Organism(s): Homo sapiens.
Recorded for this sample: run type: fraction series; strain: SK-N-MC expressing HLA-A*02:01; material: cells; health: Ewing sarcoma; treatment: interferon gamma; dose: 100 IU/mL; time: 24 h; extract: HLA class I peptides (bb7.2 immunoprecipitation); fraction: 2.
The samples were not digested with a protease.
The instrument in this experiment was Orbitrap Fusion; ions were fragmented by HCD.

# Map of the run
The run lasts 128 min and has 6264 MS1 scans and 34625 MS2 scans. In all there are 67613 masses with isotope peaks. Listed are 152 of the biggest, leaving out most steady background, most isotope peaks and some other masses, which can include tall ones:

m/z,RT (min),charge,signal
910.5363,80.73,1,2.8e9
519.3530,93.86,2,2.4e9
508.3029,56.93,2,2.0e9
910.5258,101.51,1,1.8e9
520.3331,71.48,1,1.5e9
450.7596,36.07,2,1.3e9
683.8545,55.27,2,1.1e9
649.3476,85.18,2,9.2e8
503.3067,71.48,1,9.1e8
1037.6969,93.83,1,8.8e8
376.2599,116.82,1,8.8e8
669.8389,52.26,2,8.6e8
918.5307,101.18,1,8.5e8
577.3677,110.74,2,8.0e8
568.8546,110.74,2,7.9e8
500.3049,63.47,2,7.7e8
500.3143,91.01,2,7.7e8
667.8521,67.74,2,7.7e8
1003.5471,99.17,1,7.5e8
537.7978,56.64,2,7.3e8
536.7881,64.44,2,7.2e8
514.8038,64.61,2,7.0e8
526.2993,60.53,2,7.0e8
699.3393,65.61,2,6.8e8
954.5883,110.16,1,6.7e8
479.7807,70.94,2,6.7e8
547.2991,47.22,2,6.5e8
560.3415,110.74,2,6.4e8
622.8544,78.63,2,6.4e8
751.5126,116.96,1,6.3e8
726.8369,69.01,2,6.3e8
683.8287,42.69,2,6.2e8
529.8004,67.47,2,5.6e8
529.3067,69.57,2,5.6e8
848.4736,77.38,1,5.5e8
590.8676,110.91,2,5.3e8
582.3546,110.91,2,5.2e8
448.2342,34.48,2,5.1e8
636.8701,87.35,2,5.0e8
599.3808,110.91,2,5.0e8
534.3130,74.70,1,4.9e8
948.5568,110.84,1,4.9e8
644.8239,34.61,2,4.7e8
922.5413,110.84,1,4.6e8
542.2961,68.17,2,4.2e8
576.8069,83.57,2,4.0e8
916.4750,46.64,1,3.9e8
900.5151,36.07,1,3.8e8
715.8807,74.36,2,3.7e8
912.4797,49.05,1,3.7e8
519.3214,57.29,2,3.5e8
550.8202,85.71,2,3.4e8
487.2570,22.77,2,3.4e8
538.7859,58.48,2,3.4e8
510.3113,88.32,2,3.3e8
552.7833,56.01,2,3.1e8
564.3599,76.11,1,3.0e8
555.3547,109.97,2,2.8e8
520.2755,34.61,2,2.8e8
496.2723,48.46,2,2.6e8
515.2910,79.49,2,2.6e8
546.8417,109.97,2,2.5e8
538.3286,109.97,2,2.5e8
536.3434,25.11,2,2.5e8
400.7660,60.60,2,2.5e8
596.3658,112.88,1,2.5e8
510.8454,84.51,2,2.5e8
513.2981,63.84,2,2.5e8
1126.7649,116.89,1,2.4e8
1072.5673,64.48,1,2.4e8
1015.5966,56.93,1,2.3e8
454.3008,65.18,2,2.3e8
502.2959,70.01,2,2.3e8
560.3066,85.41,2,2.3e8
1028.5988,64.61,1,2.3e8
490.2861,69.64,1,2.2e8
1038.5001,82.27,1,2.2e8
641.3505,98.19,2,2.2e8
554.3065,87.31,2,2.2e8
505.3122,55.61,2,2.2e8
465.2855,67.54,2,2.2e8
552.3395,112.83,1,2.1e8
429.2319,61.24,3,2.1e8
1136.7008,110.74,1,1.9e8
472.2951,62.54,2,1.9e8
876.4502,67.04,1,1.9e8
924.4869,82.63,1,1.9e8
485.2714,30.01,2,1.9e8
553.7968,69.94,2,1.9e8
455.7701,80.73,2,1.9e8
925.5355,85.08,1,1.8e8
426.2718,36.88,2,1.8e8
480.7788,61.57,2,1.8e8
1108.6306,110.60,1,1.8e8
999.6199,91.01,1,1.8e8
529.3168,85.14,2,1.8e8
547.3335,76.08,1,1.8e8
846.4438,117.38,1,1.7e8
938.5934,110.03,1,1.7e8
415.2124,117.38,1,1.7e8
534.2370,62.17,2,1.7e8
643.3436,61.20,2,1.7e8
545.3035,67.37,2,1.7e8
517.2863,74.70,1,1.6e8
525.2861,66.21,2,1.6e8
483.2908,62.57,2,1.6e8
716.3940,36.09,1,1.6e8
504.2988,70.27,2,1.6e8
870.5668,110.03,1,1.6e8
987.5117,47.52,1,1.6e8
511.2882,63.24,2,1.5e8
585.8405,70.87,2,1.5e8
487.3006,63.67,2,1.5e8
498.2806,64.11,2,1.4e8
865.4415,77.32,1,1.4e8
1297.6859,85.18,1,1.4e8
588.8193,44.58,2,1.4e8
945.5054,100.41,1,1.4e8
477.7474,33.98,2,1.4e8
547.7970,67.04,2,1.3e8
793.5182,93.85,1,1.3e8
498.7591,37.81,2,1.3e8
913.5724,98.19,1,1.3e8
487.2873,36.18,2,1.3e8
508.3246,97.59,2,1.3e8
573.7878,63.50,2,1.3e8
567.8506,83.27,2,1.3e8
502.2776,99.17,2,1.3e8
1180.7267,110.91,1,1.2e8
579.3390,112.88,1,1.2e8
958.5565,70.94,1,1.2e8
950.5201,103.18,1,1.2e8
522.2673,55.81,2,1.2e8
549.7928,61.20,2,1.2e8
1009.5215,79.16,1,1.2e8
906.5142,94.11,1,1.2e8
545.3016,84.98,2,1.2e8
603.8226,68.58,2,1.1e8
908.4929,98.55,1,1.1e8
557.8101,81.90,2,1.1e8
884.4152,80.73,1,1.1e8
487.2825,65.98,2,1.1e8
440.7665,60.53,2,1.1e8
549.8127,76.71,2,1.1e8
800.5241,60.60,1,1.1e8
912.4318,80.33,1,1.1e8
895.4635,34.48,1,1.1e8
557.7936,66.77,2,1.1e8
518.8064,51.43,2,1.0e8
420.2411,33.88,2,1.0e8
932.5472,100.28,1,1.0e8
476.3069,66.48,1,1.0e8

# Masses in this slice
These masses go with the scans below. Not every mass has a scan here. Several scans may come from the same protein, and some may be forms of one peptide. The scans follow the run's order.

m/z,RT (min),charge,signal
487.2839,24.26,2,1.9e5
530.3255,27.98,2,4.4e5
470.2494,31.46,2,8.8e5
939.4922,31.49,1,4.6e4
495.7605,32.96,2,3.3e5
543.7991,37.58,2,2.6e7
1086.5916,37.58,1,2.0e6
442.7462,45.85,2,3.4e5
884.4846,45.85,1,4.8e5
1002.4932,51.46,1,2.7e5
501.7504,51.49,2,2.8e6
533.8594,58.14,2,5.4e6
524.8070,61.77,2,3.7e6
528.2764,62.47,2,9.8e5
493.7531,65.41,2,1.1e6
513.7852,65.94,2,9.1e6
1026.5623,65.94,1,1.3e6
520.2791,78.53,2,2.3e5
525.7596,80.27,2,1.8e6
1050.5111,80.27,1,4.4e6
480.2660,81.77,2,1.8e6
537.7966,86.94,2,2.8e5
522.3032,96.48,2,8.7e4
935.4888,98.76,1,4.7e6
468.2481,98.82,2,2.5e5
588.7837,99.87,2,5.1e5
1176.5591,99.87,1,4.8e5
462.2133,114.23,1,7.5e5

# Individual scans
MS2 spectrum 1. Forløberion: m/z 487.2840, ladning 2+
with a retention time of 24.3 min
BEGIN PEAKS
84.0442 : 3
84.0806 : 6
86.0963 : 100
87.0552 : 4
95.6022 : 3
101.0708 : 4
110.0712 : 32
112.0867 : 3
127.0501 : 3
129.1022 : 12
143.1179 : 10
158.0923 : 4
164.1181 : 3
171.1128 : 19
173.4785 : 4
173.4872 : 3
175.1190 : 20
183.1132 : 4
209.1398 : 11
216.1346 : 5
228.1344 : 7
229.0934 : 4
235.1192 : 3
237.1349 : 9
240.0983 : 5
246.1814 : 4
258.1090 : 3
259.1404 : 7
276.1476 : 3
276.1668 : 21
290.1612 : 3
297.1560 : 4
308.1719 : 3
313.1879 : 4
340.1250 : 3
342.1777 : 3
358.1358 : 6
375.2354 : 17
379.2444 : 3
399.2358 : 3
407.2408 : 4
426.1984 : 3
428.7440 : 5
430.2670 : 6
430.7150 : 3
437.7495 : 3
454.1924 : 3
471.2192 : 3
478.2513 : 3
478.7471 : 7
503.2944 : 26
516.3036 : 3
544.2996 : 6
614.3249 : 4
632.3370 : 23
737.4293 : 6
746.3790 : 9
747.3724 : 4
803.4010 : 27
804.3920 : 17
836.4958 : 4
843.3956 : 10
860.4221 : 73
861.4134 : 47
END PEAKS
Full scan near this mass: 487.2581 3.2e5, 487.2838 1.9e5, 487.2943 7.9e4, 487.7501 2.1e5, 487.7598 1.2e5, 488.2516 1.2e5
Annotation:
ion	m/z
y2	246.1814
y4	430.2670
y7	737.4293
y8	836.4958
b2	237.1349
b4	407.2408
b5	544.2996
b8(2+)	428.7440
b3-H2O	276.1476
a2	209.1398
a4	379.2444
a5	516.3036
int(GIH)	308.1719
int(PSK)	313.1879
imm K-NH3	84.0806
imm L/I	86.0963
imm H	110.0712
Possible peptides:
* HVGIHPSKV, 99%
Protein: Ribosomal protein uL24-like (RPL26L1, Q9UNX3) (or a close relative)

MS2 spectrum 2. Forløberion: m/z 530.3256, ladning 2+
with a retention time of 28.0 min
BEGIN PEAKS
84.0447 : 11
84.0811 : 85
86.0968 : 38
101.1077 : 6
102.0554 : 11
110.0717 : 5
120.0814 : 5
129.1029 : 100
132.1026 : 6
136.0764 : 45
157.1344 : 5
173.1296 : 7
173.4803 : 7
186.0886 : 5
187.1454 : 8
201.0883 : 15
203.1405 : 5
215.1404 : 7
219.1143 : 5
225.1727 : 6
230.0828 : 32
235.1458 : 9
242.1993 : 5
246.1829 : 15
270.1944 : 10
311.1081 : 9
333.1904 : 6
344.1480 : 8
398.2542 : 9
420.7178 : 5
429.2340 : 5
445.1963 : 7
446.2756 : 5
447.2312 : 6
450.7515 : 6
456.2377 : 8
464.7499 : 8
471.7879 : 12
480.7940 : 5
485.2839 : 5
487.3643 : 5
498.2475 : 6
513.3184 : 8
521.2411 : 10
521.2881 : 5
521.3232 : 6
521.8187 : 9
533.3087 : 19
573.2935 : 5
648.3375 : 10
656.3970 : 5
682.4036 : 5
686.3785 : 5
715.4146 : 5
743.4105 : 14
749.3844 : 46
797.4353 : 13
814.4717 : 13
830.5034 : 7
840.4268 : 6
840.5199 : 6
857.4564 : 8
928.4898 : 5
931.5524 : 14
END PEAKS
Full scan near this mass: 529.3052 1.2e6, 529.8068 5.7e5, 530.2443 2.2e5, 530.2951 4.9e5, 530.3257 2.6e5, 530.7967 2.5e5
Annotation:
ion	m/z
y2	246.1829
y4	487.3643
y7	830.5034
y8	931.5524
b5	573.2935
b6	686.3785
b7	814.4717
b8(2+)	471.7879
a1	101.1077
parent-H2O(2+)	521.3232
parent-NH3(2+)	521.8187
imm K-NH3	84.0811
imm L/I	86.0968
Possible peptides:
* KTIDDLKKV, 99%
Protein: Unconventional prefoldin RPB5 interactor 1 (URI1, O94763)
Probably mixed in: YM[Oxidation]TDSISRA [z=2] - b2 311.1081, y3 333.1904, y4 446.2756, y5 533.3087, y6 648.3375, y7 749.3844

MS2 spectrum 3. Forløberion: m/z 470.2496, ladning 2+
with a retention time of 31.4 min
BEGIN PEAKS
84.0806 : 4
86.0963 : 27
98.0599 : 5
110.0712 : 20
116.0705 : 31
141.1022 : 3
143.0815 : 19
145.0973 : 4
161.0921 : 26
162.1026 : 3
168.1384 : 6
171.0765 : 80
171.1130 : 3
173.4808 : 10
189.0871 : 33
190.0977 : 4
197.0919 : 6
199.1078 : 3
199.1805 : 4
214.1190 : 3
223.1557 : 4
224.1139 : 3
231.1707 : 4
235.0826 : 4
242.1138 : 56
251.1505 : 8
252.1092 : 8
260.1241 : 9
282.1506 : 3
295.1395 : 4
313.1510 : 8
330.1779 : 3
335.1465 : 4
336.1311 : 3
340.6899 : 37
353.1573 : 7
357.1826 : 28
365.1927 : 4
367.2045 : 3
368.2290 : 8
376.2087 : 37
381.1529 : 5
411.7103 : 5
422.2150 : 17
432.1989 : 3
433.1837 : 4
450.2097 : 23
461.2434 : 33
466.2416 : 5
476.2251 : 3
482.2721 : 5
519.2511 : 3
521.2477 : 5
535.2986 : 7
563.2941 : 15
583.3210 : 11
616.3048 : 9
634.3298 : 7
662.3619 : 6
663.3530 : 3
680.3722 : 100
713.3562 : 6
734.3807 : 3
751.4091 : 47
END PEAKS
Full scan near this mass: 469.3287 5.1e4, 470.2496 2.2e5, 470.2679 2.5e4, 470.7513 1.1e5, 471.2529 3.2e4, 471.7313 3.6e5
Annotation:
ion	m/z
y2	231.1707
y3	368.2290
y4	482.2721
y5	583.3210
y6	680.3722
y6(2+)	340.6899
y7	751.4091
y7(2+)	376.2087
b2	189.0871
b3	260.1241
b8(2+)	411.7103
y6-H2O	662.3619
y6-NH3	663.3530
y7-NH3	734.3807
y7-H2O(2+)	367.2045
b2-H2O	171.0765
b3-H2O	242.1138
a2	161.0921
parent-H2O(2+)	461.2434
int(PT-CO)	171.1130
int(PT)	199.1078
int(HL-CO)	223.1557
int(NH-CO)	224.1139
int(HL)	251.1505
int(NH)	252.1092
int(PTN-H2O)	295.1395
int(PTN)	313.1510
int(TNH-H2O)	335.1465
int(TNH)	353.1573
int(NHL)	365.1927
int(PTNH)	450.2097
int(TNHL)	466.2416
int(PTNHL)	563.2941
imm L/I	86.0963
imm H	110.0712
Possible peptides:
* STAPTNHLV, 99%
Protein: Transforming acidic coiled-coil-containing protein 3 (TACC3, Q9Y6A5)

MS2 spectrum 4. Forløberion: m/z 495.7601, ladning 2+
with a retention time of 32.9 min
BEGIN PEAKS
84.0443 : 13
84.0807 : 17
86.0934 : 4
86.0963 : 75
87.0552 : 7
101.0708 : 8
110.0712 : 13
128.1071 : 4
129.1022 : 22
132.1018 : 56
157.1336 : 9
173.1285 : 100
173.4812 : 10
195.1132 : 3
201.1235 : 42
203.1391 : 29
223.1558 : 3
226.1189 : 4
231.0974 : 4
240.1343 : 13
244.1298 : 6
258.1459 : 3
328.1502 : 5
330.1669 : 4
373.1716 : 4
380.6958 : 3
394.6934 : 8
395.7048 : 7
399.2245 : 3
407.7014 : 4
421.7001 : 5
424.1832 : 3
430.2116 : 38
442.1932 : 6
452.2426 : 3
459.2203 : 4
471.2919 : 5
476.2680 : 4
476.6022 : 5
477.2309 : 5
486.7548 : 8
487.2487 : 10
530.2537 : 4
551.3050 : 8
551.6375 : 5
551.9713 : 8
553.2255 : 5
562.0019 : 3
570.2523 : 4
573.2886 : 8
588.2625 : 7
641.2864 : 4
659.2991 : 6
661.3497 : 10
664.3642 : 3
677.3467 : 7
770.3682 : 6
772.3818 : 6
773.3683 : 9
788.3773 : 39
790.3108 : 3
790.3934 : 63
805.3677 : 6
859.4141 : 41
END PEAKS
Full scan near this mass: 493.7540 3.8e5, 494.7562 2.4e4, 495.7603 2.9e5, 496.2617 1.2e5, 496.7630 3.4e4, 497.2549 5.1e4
Annotation:
ion	m/z
y1	132.1018
y2	203.1391
y6	661.3497
y7	790.3934
y7(2+)	395.7048
y8(2+)	452.2426
b2	201.1235
b3	330.1669
b5	573.2886
b7	788.3773
b7(2+)	394.6934
b8	859.4141
b8(2+)	430.2116
y7-H2O	772.3818
y7-NH3	773.3683
b7-H2O	770.3682
b8-NH3(2+)	421.7001
a2	173.1285
parent-H2O(2+)	486.7548
parent-NH3(2+)	487.2487
int(EK-H2O)	240.1343
int(KD)	244.1298
int(EK)	258.1459
int(EKD)	373.1716
int(KDSQ)	459.2203
imm E-H2O	84.0443
imm K-NH3	84.0807
imm L/I	86.0963
imm Q	101.0708
Possible peptides:
* SLEKDSQAL, 99%
Protein: Centromere protein F (CENPF, P49454)

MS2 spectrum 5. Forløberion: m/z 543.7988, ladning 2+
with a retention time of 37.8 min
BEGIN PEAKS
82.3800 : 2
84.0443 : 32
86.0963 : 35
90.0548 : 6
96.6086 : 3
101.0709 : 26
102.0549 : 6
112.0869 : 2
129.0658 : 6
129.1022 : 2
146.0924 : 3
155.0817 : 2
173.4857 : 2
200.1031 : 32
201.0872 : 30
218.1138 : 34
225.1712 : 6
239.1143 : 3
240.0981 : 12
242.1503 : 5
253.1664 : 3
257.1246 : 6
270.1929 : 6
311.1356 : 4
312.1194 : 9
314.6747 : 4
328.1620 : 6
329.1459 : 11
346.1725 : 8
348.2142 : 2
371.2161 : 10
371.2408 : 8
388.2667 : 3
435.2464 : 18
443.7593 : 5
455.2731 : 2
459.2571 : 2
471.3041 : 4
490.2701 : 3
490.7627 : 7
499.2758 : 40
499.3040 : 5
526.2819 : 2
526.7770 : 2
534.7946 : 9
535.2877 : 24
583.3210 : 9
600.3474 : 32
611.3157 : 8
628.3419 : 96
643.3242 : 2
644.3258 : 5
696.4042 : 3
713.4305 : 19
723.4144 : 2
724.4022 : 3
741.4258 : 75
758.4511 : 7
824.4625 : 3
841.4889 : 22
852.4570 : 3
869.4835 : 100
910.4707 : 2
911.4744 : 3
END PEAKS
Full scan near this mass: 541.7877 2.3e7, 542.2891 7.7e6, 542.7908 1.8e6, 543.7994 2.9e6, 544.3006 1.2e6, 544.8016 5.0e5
Annotation:
ion	m/z
y1	90.0548
y2	218.1138
y3	346.1725
y4	459.2571
b2	270.1929
b3	371.2408
b4	499.3040
b5	628.3419
b5(2+)	314.6747
b6	741.4258
b6(2+)	371.2161
b7	869.4835
b7(2+)	435.2464
b8(2+)	499.2758
y2-H2O	200.1031
y2-NH3	201.0872
y3-H2O	328.1620
y3-NH3	329.1459
b2-NH3	253.1664
b5-NH3	611.3157
b6-H2O	723.4144
b6-NH3	724.4022
b7-NH3	852.4570
b8-H2O(2+)	490.2701
b8-NH3(2+)	490.7627
a4	471.3041
a5	600.3474
a6	713.4305
a7	841.4889
parent-H2O(2+)	534.7946
parent-NH3(2+)	535.2877
int(LQ)	242.1503
int(QQ)	257.1246
imm E-H2O	84.0443
imm L/I	86.0963
imm Q	101.0709
imm E	102.0549
imm R-NH3	112.0869
Possible peptides:
* RLTQELQQA, 99%
Protein: Centromere protein F (CENPF, P49454)

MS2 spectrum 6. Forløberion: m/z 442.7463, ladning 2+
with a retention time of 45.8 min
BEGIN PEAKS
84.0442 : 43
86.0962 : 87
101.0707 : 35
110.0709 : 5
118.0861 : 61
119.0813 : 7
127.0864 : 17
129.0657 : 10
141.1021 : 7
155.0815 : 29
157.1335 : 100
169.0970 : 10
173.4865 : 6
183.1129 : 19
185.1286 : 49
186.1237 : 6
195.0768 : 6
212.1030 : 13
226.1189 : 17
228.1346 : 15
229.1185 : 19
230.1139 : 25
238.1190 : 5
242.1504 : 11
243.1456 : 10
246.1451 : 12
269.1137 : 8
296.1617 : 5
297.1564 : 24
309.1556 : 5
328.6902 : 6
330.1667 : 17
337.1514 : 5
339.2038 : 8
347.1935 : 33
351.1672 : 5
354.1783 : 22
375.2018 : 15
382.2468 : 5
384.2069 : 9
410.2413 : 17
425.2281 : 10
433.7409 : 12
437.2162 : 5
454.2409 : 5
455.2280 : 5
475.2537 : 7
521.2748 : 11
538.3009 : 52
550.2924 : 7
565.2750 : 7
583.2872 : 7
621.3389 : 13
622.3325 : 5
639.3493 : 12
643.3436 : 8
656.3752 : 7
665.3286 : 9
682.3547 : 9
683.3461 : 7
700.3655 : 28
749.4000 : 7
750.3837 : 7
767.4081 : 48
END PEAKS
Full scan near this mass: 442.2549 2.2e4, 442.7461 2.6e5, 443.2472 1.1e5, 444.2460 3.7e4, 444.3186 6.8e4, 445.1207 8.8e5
Annotation:
ion	m/z
y1	118.0861
y2	246.1451
y3	347.1935
y4	475.2537
y6	643.3436
y7	700.3655
b2	185.1286
b3	242.1504
b4	339.2038
b5	410.2413
b6	538.3009
b7	639.3493
b8	767.4081
y2-H2O	228.1346
y2-NH3	229.1185
y3-NH3	330.1667
y7-H2O	682.3547
b6-NH3	521.2748
b7-H2O	621.3389
b8-H2O	749.4000
b8-NH3	750.3837
a2	157.1335
a5	382.2468
parent-H2O(2+)	433.7409
int(GP-CO)	127.0864
int(PA-CO)	141.1021
int(GP)	155.0815
int(PA)	169.0970
int(QT-H2O)	212.1030
int(GPA)	226.1189
int(QT)	230.1139
int(PAQ)	297.1564
int(GPAQ)	354.1783
imm Q-NH3	84.0442
imm L/I	86.0962
imm Q	101.0707
Possible peptides:
* ALGPAQTQV, 99%
Protein: E3 ubiquitin-protein ligase UBR2 (UBR2, Q8IWV8)

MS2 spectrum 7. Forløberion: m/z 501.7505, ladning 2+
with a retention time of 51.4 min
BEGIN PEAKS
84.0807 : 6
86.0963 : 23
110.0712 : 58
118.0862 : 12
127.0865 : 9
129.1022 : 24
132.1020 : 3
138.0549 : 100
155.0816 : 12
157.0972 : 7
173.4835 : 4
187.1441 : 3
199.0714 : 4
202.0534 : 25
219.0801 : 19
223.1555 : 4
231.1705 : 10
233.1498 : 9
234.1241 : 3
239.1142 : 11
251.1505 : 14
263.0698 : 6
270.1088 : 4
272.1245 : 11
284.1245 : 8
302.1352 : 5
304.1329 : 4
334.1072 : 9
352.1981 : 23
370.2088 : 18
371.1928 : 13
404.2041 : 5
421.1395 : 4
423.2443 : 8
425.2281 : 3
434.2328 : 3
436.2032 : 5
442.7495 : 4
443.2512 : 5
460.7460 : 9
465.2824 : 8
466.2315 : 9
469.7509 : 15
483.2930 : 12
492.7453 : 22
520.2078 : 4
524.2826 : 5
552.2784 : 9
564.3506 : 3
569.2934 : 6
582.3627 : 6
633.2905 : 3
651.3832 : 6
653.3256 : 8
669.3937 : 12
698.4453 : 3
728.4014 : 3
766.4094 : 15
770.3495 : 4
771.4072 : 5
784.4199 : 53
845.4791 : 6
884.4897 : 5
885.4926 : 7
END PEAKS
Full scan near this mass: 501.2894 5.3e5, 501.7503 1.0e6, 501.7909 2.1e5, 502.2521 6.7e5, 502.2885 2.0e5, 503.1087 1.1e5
Annotation:
ion	m/z
y1	132.1020
y2	233.1498
y3	370.2088
y4	483.2930
y5	582.3627
y6	669.3937
y7	784.4199
y8(2+)	466.2315
b2	219.0801
b3	334.1072
b4	421.1395
b5	520.2078
b6	633.2905
b7	770.3495
b8(2+)	436.2032
y3-H2O	352.1981
y4-H2O	465.2824
y5-H2O	564.3506
y6-H2O	651.3832
y7-H2O	766.4094
y8-CH4SO(2+)	434.2328
b2-CH4SO	155.0816
b3-CH4SO	270.1088
b6-CH4SO	569.2934
parent-CH4SO(2+)	469.7509
parent-H2O(2+)	492.7453
int(LH-CO)	223.1555
int(HT)	239.1142
int(LH)	251.1505
int(M[Oxidation]D)	263.0698
int(DSV-H2O)	284.1245
int(DSV)	302.1352
imm L/I	86.0963
imm H	110.0712
Possible peptides:
* AM[Oxidation]DSVLHTL, 99%
Protein: Leucine-rich repeat serine/threonine-protein kinase 2 (LRRK2, Q5S007)

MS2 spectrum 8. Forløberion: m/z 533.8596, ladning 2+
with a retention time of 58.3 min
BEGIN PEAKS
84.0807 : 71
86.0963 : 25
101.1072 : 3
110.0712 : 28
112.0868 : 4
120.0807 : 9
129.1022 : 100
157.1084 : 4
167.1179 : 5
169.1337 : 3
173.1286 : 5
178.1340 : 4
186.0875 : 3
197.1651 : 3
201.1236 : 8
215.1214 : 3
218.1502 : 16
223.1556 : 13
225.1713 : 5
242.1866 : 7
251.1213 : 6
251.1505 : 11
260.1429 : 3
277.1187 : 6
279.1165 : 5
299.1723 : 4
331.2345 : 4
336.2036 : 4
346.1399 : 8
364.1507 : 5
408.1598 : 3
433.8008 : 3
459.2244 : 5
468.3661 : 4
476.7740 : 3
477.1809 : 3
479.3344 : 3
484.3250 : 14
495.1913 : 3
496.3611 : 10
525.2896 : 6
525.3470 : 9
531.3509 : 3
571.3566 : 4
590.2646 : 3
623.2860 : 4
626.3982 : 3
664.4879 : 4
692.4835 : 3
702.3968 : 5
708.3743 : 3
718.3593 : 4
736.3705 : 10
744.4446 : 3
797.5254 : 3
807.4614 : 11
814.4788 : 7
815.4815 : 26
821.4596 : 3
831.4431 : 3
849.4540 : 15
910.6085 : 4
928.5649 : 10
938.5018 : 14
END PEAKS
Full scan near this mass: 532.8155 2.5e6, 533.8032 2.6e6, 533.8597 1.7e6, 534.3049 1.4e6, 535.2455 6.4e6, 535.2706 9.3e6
Annotation:
ion	m/z
y5	571.3566
y7	797.5254
y8	910.6085
b4	496.3611
b6	692.4835
y2-H2O	201.1236
b4-NH3	479.3344
a4	468.3661
a6	664.4879
parent-NH3(2+)	525.3470
imm L/I	86.0963
imm R-NH3	112.0868
Possible peptides:
* RLLIPVRTV, 85%

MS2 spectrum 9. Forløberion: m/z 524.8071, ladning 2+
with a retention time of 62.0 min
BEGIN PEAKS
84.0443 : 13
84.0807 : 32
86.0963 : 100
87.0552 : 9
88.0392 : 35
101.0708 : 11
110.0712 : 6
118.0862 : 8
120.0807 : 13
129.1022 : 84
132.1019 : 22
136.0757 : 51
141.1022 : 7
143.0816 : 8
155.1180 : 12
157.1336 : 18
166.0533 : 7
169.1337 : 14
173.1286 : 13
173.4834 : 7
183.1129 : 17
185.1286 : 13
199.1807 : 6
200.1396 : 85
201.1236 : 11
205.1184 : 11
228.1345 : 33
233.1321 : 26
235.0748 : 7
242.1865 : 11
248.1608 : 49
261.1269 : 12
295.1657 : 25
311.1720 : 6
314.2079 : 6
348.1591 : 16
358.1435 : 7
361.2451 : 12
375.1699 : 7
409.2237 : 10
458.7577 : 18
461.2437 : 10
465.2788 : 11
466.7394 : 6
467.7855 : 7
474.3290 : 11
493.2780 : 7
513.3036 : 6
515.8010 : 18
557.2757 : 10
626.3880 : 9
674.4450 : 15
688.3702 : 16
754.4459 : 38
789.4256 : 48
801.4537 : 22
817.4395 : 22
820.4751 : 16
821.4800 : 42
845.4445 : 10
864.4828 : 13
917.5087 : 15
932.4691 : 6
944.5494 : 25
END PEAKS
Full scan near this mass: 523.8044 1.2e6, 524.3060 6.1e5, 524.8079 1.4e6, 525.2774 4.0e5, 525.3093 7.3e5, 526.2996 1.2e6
Annotation:
ion	m/z
y2	248.1608
y3	361.2451
y4	474.3290
y6	674.4450
y7	821.4800
y8(2+)	467.7855
b2	228.1345
b3	375.1699
b6	688.3702
b7	801.4537
b8(2+)	465.2788
b3-CH4SO	311.1720
b3-NH3	358.1435
b5-H2O	557.2757
a1	87.0552
a2	200.1396
parent-H2O(2+)	515.8010
int(SII)	314.2079
int(LM[Oxidation]S)	348.1591
int(LM[Oxidation]SI)	461.2437
imm K-NH3	84.0807
imm L/I	86.0963
Possible peptides:
* NLM[Oxidation]SIIIKT, 99%
Protein: E3 ubiquitin-protein ligase UBR2 (UBR2, Q8IWV8)

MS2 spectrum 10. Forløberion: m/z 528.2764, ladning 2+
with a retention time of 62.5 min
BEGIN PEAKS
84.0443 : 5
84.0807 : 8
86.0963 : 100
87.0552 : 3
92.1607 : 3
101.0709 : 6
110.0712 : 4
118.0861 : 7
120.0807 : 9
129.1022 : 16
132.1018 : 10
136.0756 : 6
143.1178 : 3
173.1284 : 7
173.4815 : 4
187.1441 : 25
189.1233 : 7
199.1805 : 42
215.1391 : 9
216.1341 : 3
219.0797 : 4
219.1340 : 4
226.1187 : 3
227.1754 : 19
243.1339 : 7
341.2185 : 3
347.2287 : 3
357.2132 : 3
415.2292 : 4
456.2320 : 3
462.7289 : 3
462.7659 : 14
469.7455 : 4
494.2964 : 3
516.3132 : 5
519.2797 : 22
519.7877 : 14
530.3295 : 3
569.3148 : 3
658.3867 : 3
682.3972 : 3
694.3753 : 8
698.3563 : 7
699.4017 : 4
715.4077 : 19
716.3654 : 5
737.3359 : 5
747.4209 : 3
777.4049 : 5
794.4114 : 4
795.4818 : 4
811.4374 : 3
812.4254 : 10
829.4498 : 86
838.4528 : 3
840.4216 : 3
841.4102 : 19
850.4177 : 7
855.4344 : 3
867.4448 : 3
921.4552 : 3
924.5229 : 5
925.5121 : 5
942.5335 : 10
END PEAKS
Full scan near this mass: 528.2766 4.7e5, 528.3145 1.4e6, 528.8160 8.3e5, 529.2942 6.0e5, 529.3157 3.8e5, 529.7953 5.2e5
Annotation:
ion	m/z
y1	132.1018
y3	347.2287
y4	494.2964
y6	694.3753
y7	841.4102
b2	215.1391
b8(2+)	462.7289
a2	187.1441
imm E-H2O	84.0443
imm K-NH3	84.0807
imm L/I	86.0963
imm F	120.0807
Possible peptides:
* TLM[Oxidation]AEFSKL, 98%
Protein: GRIP1-associated protein 1 (GRIPAP1, Q4V328)
Probably mixed in: LLNGQRLEL [z=2] - b2 227.1754, b3 341.2185, y4 530.3295, y5 658.3867, b6 682.3972, y6 715.4077, b7 795.4818, y7 829.4498, b8 924.5229, y8 942.5335

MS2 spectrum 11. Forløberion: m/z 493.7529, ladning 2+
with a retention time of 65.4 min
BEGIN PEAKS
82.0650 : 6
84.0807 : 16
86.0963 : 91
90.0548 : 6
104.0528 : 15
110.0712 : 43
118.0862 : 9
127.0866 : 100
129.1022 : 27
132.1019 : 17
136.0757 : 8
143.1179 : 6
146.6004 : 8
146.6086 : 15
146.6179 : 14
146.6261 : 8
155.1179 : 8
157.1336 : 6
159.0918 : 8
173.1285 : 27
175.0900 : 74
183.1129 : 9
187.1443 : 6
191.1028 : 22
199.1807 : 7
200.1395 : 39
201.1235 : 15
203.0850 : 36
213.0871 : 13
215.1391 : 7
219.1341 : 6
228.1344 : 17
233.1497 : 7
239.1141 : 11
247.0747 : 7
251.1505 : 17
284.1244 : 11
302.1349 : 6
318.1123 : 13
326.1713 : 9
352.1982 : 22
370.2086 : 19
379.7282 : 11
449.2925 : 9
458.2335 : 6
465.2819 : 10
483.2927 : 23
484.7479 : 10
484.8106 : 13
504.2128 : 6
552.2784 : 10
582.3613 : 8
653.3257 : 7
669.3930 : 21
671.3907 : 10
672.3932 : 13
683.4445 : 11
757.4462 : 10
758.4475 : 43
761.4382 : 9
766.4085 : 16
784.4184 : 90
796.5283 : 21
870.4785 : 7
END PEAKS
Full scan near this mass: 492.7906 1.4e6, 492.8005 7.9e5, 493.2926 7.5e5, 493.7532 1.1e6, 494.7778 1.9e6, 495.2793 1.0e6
Compared with scan 7, the neutral mass is about 16.00 Da lighter. Recurring here: scan 7's y1, y2, y3, y4, y5, y6 and y7. Shifted by that mass, divided by the ion's charge: scan 7's b2 to 203.0850, b3 to 318.1123, b5 to 504.2128, y8(2+) to 458.2335.
Annotation:
ion	m/z
y1	132.1019
y2	233.1497
y3	370.2086
y4	483.2927
y5	582.3613
y6	669.3930
y7	784.4184
y8(2+)	458.2335
b2	203.0850
b3	318.1123
b5	504.2128
y2-H2O	215.1391
y3-H2O	352.1982
y4-H2O	465.2819
y7-H2O	766.4085
a2	175.0900
parent-H2O(2+)	484.7479
int(HT)	239.1141
int(MD)	247.0747
int(LH)	251.1505
int(DSV-H2O)	284.1244
int(DSV)	302.1349
imm L/I	86.0963
imm M	104.0528
imm H	110.0712
Possible peptides:
* AMDSVLHTL, 99%
Protein: Leucine-rich repeat serine/threonine-protein kinase 2 (LRRK2, Q5S007)

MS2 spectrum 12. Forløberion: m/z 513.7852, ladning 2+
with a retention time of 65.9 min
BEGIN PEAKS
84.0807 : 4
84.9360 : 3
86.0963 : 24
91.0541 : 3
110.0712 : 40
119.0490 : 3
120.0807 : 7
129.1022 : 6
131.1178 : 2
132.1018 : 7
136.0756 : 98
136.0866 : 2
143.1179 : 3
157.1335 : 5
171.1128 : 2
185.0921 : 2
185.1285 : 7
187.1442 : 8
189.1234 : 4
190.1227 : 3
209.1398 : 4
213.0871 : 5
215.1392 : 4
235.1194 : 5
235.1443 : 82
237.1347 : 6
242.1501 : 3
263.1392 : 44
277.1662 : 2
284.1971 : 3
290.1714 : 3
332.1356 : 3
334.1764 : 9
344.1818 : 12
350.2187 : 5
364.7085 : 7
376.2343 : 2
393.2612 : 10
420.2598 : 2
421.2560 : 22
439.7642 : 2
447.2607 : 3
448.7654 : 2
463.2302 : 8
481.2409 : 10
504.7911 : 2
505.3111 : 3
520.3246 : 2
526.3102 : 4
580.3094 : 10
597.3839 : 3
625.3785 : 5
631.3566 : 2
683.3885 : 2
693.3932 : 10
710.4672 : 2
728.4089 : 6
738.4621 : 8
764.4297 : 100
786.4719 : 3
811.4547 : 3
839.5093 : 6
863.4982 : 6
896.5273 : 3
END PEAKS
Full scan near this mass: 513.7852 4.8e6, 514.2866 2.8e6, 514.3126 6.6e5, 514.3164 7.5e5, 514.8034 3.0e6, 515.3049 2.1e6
Annotation:
ion	m/z
y1	132.1018
y3	344.1818
y4	481.2409
y5	580.3094
y6	693.3932
y7	764.4297
y8	863.4982
b2	263.1392
b3	334.1764
b4	447.2607
b6	683.3885
y4-H2O	463.2302
a2	235.1443
int(VA-CO)	143.1179
int(AL-CO)	157.1335
int(VA)	171.1128
int(PD-CO)	185.0921
int(AL)	185.1285
int(VH-CO)	209.1398
int(PD)	213.0871
int(HP)	235.1194
int(VH)	237.1347
int(VAL)	284.1971
int(LVH)	350.2187
int(ALVH)	421.2560
imm L/I	86.0963
imm H	110.0712
imm Y	136.0756
Possible peptides:
* YVALVHPDL, 99%
Protein: Eukaryotic translation initiation factor 6 (EIF6, P56537)
Probably mixed in: RLQQVLTGL [z=2] - y2 189.1234, y3 290.1714, b4 526.3102, b5 625.3785, b6 738.4621, b7 839.5093, b8 896.5273

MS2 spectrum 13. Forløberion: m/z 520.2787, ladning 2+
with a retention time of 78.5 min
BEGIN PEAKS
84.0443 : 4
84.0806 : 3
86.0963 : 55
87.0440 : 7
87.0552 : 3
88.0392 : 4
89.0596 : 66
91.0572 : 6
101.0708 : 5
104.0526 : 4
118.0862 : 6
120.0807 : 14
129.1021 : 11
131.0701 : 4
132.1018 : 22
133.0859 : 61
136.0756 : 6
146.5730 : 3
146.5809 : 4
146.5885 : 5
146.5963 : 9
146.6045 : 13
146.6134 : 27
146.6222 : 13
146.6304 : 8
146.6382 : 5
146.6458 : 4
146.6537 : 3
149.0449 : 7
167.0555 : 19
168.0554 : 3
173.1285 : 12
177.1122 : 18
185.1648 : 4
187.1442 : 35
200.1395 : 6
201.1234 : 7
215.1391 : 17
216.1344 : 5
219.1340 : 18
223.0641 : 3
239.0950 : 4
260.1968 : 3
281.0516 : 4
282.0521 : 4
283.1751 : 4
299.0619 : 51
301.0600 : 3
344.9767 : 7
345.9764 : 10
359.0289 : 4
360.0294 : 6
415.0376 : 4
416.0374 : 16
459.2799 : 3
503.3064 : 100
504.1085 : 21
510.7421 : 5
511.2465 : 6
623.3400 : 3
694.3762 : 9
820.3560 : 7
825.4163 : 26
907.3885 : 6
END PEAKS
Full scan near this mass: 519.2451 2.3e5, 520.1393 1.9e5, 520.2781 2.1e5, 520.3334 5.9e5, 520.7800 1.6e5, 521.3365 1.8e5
Compared with scan 10, the neutral mass is about 16.00 Da lighter. The peaks in common include scan 10's b2, y1 and y6. Moved by the same mass: scan 10's y7 to 825.4163.
Annotation:
ion	m/z
y1	132.1018
y2	260.1968
y5	623.3400
y6	694.3762
y7	825.4163
b2	215.1391
a2	187.1442
imm E-H2O	84.0443
imm K-NH3	84.0806
imm L/I	86.0963
imm M	104.0526
imm F	120.0807
Possible peptides:
* TLMAEFSKL, 99%
Protein: GRIP1-associated protein 1 (GRIPAP1, Q4V328)

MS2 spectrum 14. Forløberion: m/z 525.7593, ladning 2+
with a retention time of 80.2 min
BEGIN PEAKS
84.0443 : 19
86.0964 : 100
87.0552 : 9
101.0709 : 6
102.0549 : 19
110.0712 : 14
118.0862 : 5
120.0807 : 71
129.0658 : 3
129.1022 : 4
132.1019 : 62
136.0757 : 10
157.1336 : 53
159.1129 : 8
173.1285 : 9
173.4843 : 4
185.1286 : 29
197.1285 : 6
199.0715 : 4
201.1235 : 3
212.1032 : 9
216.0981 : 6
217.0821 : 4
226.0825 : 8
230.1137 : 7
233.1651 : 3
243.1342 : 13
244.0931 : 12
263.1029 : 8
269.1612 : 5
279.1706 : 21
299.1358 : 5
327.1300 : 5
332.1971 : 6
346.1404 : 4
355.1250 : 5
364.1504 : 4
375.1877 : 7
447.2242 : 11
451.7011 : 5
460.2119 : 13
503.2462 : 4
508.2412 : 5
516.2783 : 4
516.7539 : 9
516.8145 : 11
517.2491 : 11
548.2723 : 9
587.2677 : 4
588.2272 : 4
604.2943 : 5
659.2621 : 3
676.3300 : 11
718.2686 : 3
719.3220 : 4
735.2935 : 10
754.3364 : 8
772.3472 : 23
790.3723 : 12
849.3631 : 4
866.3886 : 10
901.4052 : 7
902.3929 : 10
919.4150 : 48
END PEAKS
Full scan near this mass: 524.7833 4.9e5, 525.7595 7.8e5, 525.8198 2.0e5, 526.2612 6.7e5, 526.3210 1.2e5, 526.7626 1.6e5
Annotation:
ion	m/z
y1	132.1019
y3	375.1877
y4	503.2462
y5	604.2943
y6	719.3220
y7	866.3886
b2	185.1286
b3	332.1971
b4	447.2242
b5	548.2723
b6	676.3300
b7	790.3723
b8	919.4150
y2-H2O	243.1342
y5-NH3	587.2677
y7-NH3	849.3631
b8-H2O	901.4052
b8-NH3	902.3929
a2	157.1336
parent-H2O(2+)	516.7539
parent-NH3(2+)	517.2491
int(DT-H2O)	199.0715
int(TQ-H2O)	212.1032
int(NE-CO)	216.0981
int(DT)	217.0821
int(NE-H2O)	226.0825
int(TQ)	230.1137
int(NE)	244.0931
int(FD)	263.1029
int(FDT-H2O)	346.1404
int(FDT)	364.1504
imm E-H2O	84.0443
imm L/I	86.0964
imm N	87.0552
imm Q	101.0709
imm E	102.0549
imm F	120.0807
Possible peptides:
* ALFDTQNEL, 99%
Protein: Bifunctional heparan sulfate N-deacetylase/N-sulfotransferase 1 (NDST1, P52848)

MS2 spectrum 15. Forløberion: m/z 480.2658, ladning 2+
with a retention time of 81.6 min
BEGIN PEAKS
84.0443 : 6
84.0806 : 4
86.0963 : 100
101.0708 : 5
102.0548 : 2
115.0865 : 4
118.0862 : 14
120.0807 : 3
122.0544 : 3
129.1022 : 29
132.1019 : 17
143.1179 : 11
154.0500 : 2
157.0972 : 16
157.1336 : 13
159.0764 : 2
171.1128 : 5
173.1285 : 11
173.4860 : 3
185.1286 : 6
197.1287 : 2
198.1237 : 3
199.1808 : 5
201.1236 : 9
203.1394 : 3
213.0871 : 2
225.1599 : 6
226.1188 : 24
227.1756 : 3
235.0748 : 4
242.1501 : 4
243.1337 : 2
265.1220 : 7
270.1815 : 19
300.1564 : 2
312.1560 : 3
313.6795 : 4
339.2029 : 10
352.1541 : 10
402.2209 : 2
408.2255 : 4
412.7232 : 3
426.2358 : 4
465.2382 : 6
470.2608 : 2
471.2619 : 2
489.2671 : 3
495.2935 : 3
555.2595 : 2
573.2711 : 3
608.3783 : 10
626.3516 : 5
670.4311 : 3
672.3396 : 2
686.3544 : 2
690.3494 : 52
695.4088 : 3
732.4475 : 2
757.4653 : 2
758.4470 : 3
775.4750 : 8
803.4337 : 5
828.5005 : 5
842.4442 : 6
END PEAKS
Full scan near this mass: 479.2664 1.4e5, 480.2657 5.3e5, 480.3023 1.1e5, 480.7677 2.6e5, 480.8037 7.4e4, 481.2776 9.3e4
Annotation:
ion	m/z
y1	118.0862
y2	265.1220
y3	352.1541
y4	465.2382
y6	690.3494
y7	803.4337
b2	157.0972
b3	270.1815
b5	495.2935
b6	608.3783
b7	695.4088
b8	842.4442
y2-CH4SO	201.1236
y6-CH4SO	626.3516
y6-H2O	672.3396
a2	129.1022
parent-H2O(2+)	471.2619
int(PQ-CO)	198.1237
int(PQ)	226.1188
int(SM[Oxidation])	235.0748
int(QL)	242.1501
int(LPQ)	339.2029
int(PQLS)	426.2358
int(PQLSM[Oxidation])	573.2711
imm Q-NH3	84.0443
imm L/I	86.0963
imm Q	101.0708
Possible peptides:
* GVLPQLSM[Oxidation]V, 99%
Protein: DNA replication licensing factor MCM2 (MCM2, P49736)
Probably mixed in: AIMKIISAL [z=2] - y1 132.1019, b2 185.1286, y2 203.1394, b6 670.4311, b7 757.4653, y7 775.4750, b8 828.5005

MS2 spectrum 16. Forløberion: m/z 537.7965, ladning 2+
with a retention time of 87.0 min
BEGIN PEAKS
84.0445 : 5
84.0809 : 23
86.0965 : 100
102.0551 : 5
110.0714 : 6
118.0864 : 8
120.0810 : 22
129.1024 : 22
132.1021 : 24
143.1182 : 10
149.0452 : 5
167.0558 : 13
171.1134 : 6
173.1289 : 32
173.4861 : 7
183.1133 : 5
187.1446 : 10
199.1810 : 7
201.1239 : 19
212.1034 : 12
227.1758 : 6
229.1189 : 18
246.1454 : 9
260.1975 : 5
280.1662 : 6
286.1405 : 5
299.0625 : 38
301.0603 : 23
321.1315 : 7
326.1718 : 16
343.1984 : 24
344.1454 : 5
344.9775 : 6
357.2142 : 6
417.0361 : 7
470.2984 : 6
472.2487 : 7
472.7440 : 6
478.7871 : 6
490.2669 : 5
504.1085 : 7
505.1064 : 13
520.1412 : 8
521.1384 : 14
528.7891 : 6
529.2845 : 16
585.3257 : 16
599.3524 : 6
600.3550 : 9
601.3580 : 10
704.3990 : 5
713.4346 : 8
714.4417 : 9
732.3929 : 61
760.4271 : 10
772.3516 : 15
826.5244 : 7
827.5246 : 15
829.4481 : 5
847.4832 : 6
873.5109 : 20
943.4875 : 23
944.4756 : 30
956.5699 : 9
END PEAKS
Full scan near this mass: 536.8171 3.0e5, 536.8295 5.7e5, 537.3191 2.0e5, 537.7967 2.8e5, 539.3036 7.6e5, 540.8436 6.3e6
Annotation:
ion	m/z
y1	132.1021
y2	246.1454
y3	343.1984
y4	490.2669
b3	357.2142
b4	470.2984
b5	585.3257
b6	732.3929
b7	829.4481
b8	943.4875
b8(2+)	472.2487
y2-NH3	229.1189
y3-NH3	326.1718
a6	704.3990
parent-H2O(2+)	528.7891
parent-NH3(2+)	529.2845
int(PN)	212.1034
int(DLD)	344.1454
imm K-NH3	84.0809
imm L/I	86.0965
imm F	120.0810
Possible peptides:
* KLDLDFPNL, 98%
Protein: Glutathione S-transferase Mu 3 (GSTM3, P21266)

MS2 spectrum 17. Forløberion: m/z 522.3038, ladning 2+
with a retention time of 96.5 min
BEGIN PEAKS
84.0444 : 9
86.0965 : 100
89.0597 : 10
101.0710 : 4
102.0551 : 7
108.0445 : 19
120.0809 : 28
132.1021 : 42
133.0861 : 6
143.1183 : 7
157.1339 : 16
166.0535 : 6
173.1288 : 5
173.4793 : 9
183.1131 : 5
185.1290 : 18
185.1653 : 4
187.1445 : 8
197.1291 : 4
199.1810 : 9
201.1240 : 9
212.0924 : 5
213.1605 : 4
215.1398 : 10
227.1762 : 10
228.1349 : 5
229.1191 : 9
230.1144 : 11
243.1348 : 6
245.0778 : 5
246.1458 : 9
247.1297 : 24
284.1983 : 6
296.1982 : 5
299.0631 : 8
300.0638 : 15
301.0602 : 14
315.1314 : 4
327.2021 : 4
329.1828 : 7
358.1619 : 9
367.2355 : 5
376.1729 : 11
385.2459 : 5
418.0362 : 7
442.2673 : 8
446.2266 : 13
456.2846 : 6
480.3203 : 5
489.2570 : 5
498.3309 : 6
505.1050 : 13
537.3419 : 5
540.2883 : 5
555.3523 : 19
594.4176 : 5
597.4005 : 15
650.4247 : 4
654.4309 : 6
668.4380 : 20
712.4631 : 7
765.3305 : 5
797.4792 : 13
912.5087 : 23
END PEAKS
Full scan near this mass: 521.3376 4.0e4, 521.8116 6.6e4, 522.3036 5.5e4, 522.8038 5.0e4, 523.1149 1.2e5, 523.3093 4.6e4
Annotation:
ion	m/z
y1	132.1021
y2	247.1297
y3	376.1729
y4	489.2570
b2	215.1398
b4	442.2673
b5	555.3523
b6	668.4380
b7	797.4792
b8	912.5087
y2-H2O	229.1191
y3-H2O	358.1619
b2-H2O	197.1291
b3-H2O	296.1982
b5-H2O	537.3419
b6-H2O	650.4247
a2	187.1445
int(LV-CO)	185.1653
int(IL-CO)	199.1810
int(LV)	213.1605
int(IL)	227.1762
int(VQ)	228.1349
int(LE)	243.1348
int(ED)	245.0778
imm E-H2O	84.0444
imm L/I	86.0965
imm Q	101.0710
imm E	102.0551
Possible peptides:
* TLVQILEDL, 65%
* AIKEIIEDI, 30%
Protein: Leucine-rich repeat serine/threonine-protein kinase 2 (LRRK2, Q5S007), if the peptide is right
Probably mixed in: ALVTLVAENL [z=2] - b2 185.1290, y2 246.1458, b3 284.1983, b4 385.2459, y4 446.2266, b5 498.3309, b6 597.4005

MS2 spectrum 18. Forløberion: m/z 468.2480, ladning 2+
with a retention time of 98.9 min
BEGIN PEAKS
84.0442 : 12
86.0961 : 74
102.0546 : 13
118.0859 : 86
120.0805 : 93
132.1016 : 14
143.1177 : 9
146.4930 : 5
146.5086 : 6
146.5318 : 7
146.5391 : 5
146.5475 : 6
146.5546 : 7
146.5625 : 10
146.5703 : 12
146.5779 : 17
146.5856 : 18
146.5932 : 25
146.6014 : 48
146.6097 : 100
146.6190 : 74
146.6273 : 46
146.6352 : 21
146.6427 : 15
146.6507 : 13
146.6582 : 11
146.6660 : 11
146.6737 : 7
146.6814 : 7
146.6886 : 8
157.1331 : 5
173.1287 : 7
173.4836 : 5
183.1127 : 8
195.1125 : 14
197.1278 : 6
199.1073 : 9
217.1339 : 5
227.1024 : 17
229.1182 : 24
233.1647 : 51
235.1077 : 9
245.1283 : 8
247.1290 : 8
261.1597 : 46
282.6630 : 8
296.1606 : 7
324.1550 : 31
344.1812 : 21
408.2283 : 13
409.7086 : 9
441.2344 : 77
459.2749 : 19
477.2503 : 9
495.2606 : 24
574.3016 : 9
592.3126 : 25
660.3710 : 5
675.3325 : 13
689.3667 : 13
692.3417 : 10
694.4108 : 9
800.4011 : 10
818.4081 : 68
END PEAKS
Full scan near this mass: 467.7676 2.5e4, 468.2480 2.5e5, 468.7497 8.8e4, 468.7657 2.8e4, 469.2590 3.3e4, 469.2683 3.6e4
Annotation:
ion	m/z
y1	118.0859
y2	247.1290
y3	344.1812
y4	441.2344
y6	675.3325
b2	261.1597
b3	408.2283
b4	495.2606
b5	592.3126
b6	689.3667
b7	818.4081
y2-H2O	229.1182
b4-H2O	477.2503
b5-H2O	574.3016
b7-H2O	800.4011
a2	233.1647
int(PP)	195.1125
int(PE-CO)	199.1073
int(PE)	227.1024
int(FS)	235.1077
int(PPE)	324.1550
imm E-H2O	84.0442
imm L/I	86.0961
imm E	102.0546
imm F	120.0805
Possible peptides:
* FLFSPPEV, 99%
Protein: Transforming acidic coiled-coil-containing protein 3 (TACC3, Q9Y6A5)

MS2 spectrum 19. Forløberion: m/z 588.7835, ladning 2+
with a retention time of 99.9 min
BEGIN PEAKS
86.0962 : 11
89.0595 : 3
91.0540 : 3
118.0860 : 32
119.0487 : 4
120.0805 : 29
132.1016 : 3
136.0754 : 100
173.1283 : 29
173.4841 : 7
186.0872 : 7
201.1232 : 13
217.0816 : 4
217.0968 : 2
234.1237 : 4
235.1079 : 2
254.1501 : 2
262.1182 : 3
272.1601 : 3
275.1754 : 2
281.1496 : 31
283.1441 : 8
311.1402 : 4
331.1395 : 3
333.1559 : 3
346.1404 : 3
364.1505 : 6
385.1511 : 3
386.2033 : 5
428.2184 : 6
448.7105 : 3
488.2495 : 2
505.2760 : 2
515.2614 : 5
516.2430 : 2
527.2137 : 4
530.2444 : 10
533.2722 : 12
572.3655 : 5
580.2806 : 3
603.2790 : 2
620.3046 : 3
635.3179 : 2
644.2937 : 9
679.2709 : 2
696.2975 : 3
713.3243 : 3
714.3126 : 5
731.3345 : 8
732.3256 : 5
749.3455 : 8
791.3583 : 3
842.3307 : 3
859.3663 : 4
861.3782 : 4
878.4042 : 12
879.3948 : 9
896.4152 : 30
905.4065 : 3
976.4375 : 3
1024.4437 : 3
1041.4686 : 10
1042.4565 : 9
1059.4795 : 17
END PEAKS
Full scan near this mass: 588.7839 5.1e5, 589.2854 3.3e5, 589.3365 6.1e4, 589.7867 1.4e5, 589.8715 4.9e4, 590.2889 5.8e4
Annotation:
ion	m/z
y1	118.0860
y2	281.1496
y3	428.2184
y5	644.2937
y6	791.3583
y7	905.4065
y8	976.4375
b2	201.1232
b3	272.1601
b4	386.2033
b5	533.2722
b6	620.3046
b7	749.3455
b8	896.4152
b9	1059.4795
b3-H2O	254.1501
b5-H2O	515.2614
b5-NH3	516.2430
b6-NH3	603.2790
b7-H2O	731.3345
b7-NH3	732.3256
b8-H2O	878.4042
b8-NH3	879.3948
b9-H2O	1041.4686
b9-NH3	1042.4565
a2	173.1283
a5	505.2760
int(AN)	186.0872
int(SE)	217.0816
int(FS-H2O)	217.0968
int(NF-CO)	234.1237
int(FS)	235.1079
int(NF)	262.1182
int(FY-CO)	283.1441
int(FY)	311.1402
int(ANF)	333.1559
int(FSE-H2O)	346.1404
int(FSE)	364.1505
int(SEFY)	527.2137
imm L/I	86.0962
imm F	120.0805
imm Y	136.0754
Possible peptides:
* SIANFSEFYV, 99%
Protein: Adenylate cyclase type 5 (ADCY5, O95622) (or a close relative)

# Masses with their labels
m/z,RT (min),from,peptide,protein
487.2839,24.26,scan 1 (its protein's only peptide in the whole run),HVGIHPSKV,RPL26L1 (or a close relative) (rests on one peptide)
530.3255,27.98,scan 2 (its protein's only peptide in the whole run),KTIDDLKKV,URI1 (rests on one peptide)
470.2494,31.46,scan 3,STAPTNHLV,TACC3
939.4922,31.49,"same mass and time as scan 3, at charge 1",STAPTNHLV,TACC3
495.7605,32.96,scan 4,SLEKDSQAL,CENPF
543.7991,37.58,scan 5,RLTQELQQA,CENPF
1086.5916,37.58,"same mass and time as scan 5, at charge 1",RLTQELQQA,CENPF
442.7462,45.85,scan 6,ALGPAQTQV,UBR2
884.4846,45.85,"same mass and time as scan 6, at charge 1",ALGPAQTQV,UBR2
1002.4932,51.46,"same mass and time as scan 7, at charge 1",AM[Oxidation]DSVLHTL,LRRK2
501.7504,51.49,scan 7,AM[Oxidation]DSVLHTL,LRRK2
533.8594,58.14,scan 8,RLLIPVRTV,-
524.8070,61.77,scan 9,NLM[Oxidation]SIIIKT,UBR2
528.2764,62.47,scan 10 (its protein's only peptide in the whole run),TLM[Oxidation]AEFSKL,GRIPAP1 (rests on one peptide)
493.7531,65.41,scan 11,AMDSVLHTL,LRRK2
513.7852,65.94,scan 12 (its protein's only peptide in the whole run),YVALVHPDL,EIF6 (rests on one peptide)
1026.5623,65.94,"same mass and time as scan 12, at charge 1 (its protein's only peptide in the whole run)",YVALVHPDL,EIF6 (rests on one peptide)
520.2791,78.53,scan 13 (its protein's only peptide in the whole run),TLMAEFSKL,GRIPAP1 (rests on one peptide)
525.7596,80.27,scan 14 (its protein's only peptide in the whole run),ALFDTQNEL,NDST1 (rests on one peptide)
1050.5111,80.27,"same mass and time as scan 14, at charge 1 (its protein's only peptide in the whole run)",ALFDTQNEL,NDST1 (rests on one peptide)
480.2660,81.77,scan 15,GVLPQLSM[Oxidation]V,MCM2
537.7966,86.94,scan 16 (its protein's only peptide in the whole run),KLDLDFPNL,GSTM3 (rests on one peptide)
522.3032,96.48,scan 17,TLVQILEDL (uncertain),"LRRK2, if the peptide is right"
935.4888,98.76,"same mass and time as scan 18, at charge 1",FLFSPPEV,TACC3
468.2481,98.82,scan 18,FLFSPPEV,TACC3
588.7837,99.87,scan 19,SIANFSEFYV,ADCY5 (or a close relative)
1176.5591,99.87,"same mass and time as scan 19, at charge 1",SIANFSEFYV,ADCY5 (or a close relative)
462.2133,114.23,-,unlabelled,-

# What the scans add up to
- Scans 3 and 18: 2 peptides of Transforming acidic coiled-coil-containing protein 3 (TACC3, Q9Y6A5). These scans cover residues 22-29 and 301-309 of its 838 residues.
- Scans 4 and 5: 2 peptides of Centromere protein F (CENPF, P49454). These scans cover residues 420-428 and 2039-2047 of its 3114 residues.
- Scans 6 and 9: 2 peptides of E3 ubiquitin-protein ligase UBR2 (UBR2, Q8IWV8). These scans cover residues 436-444 and 1091-1099 of its 1755 residues.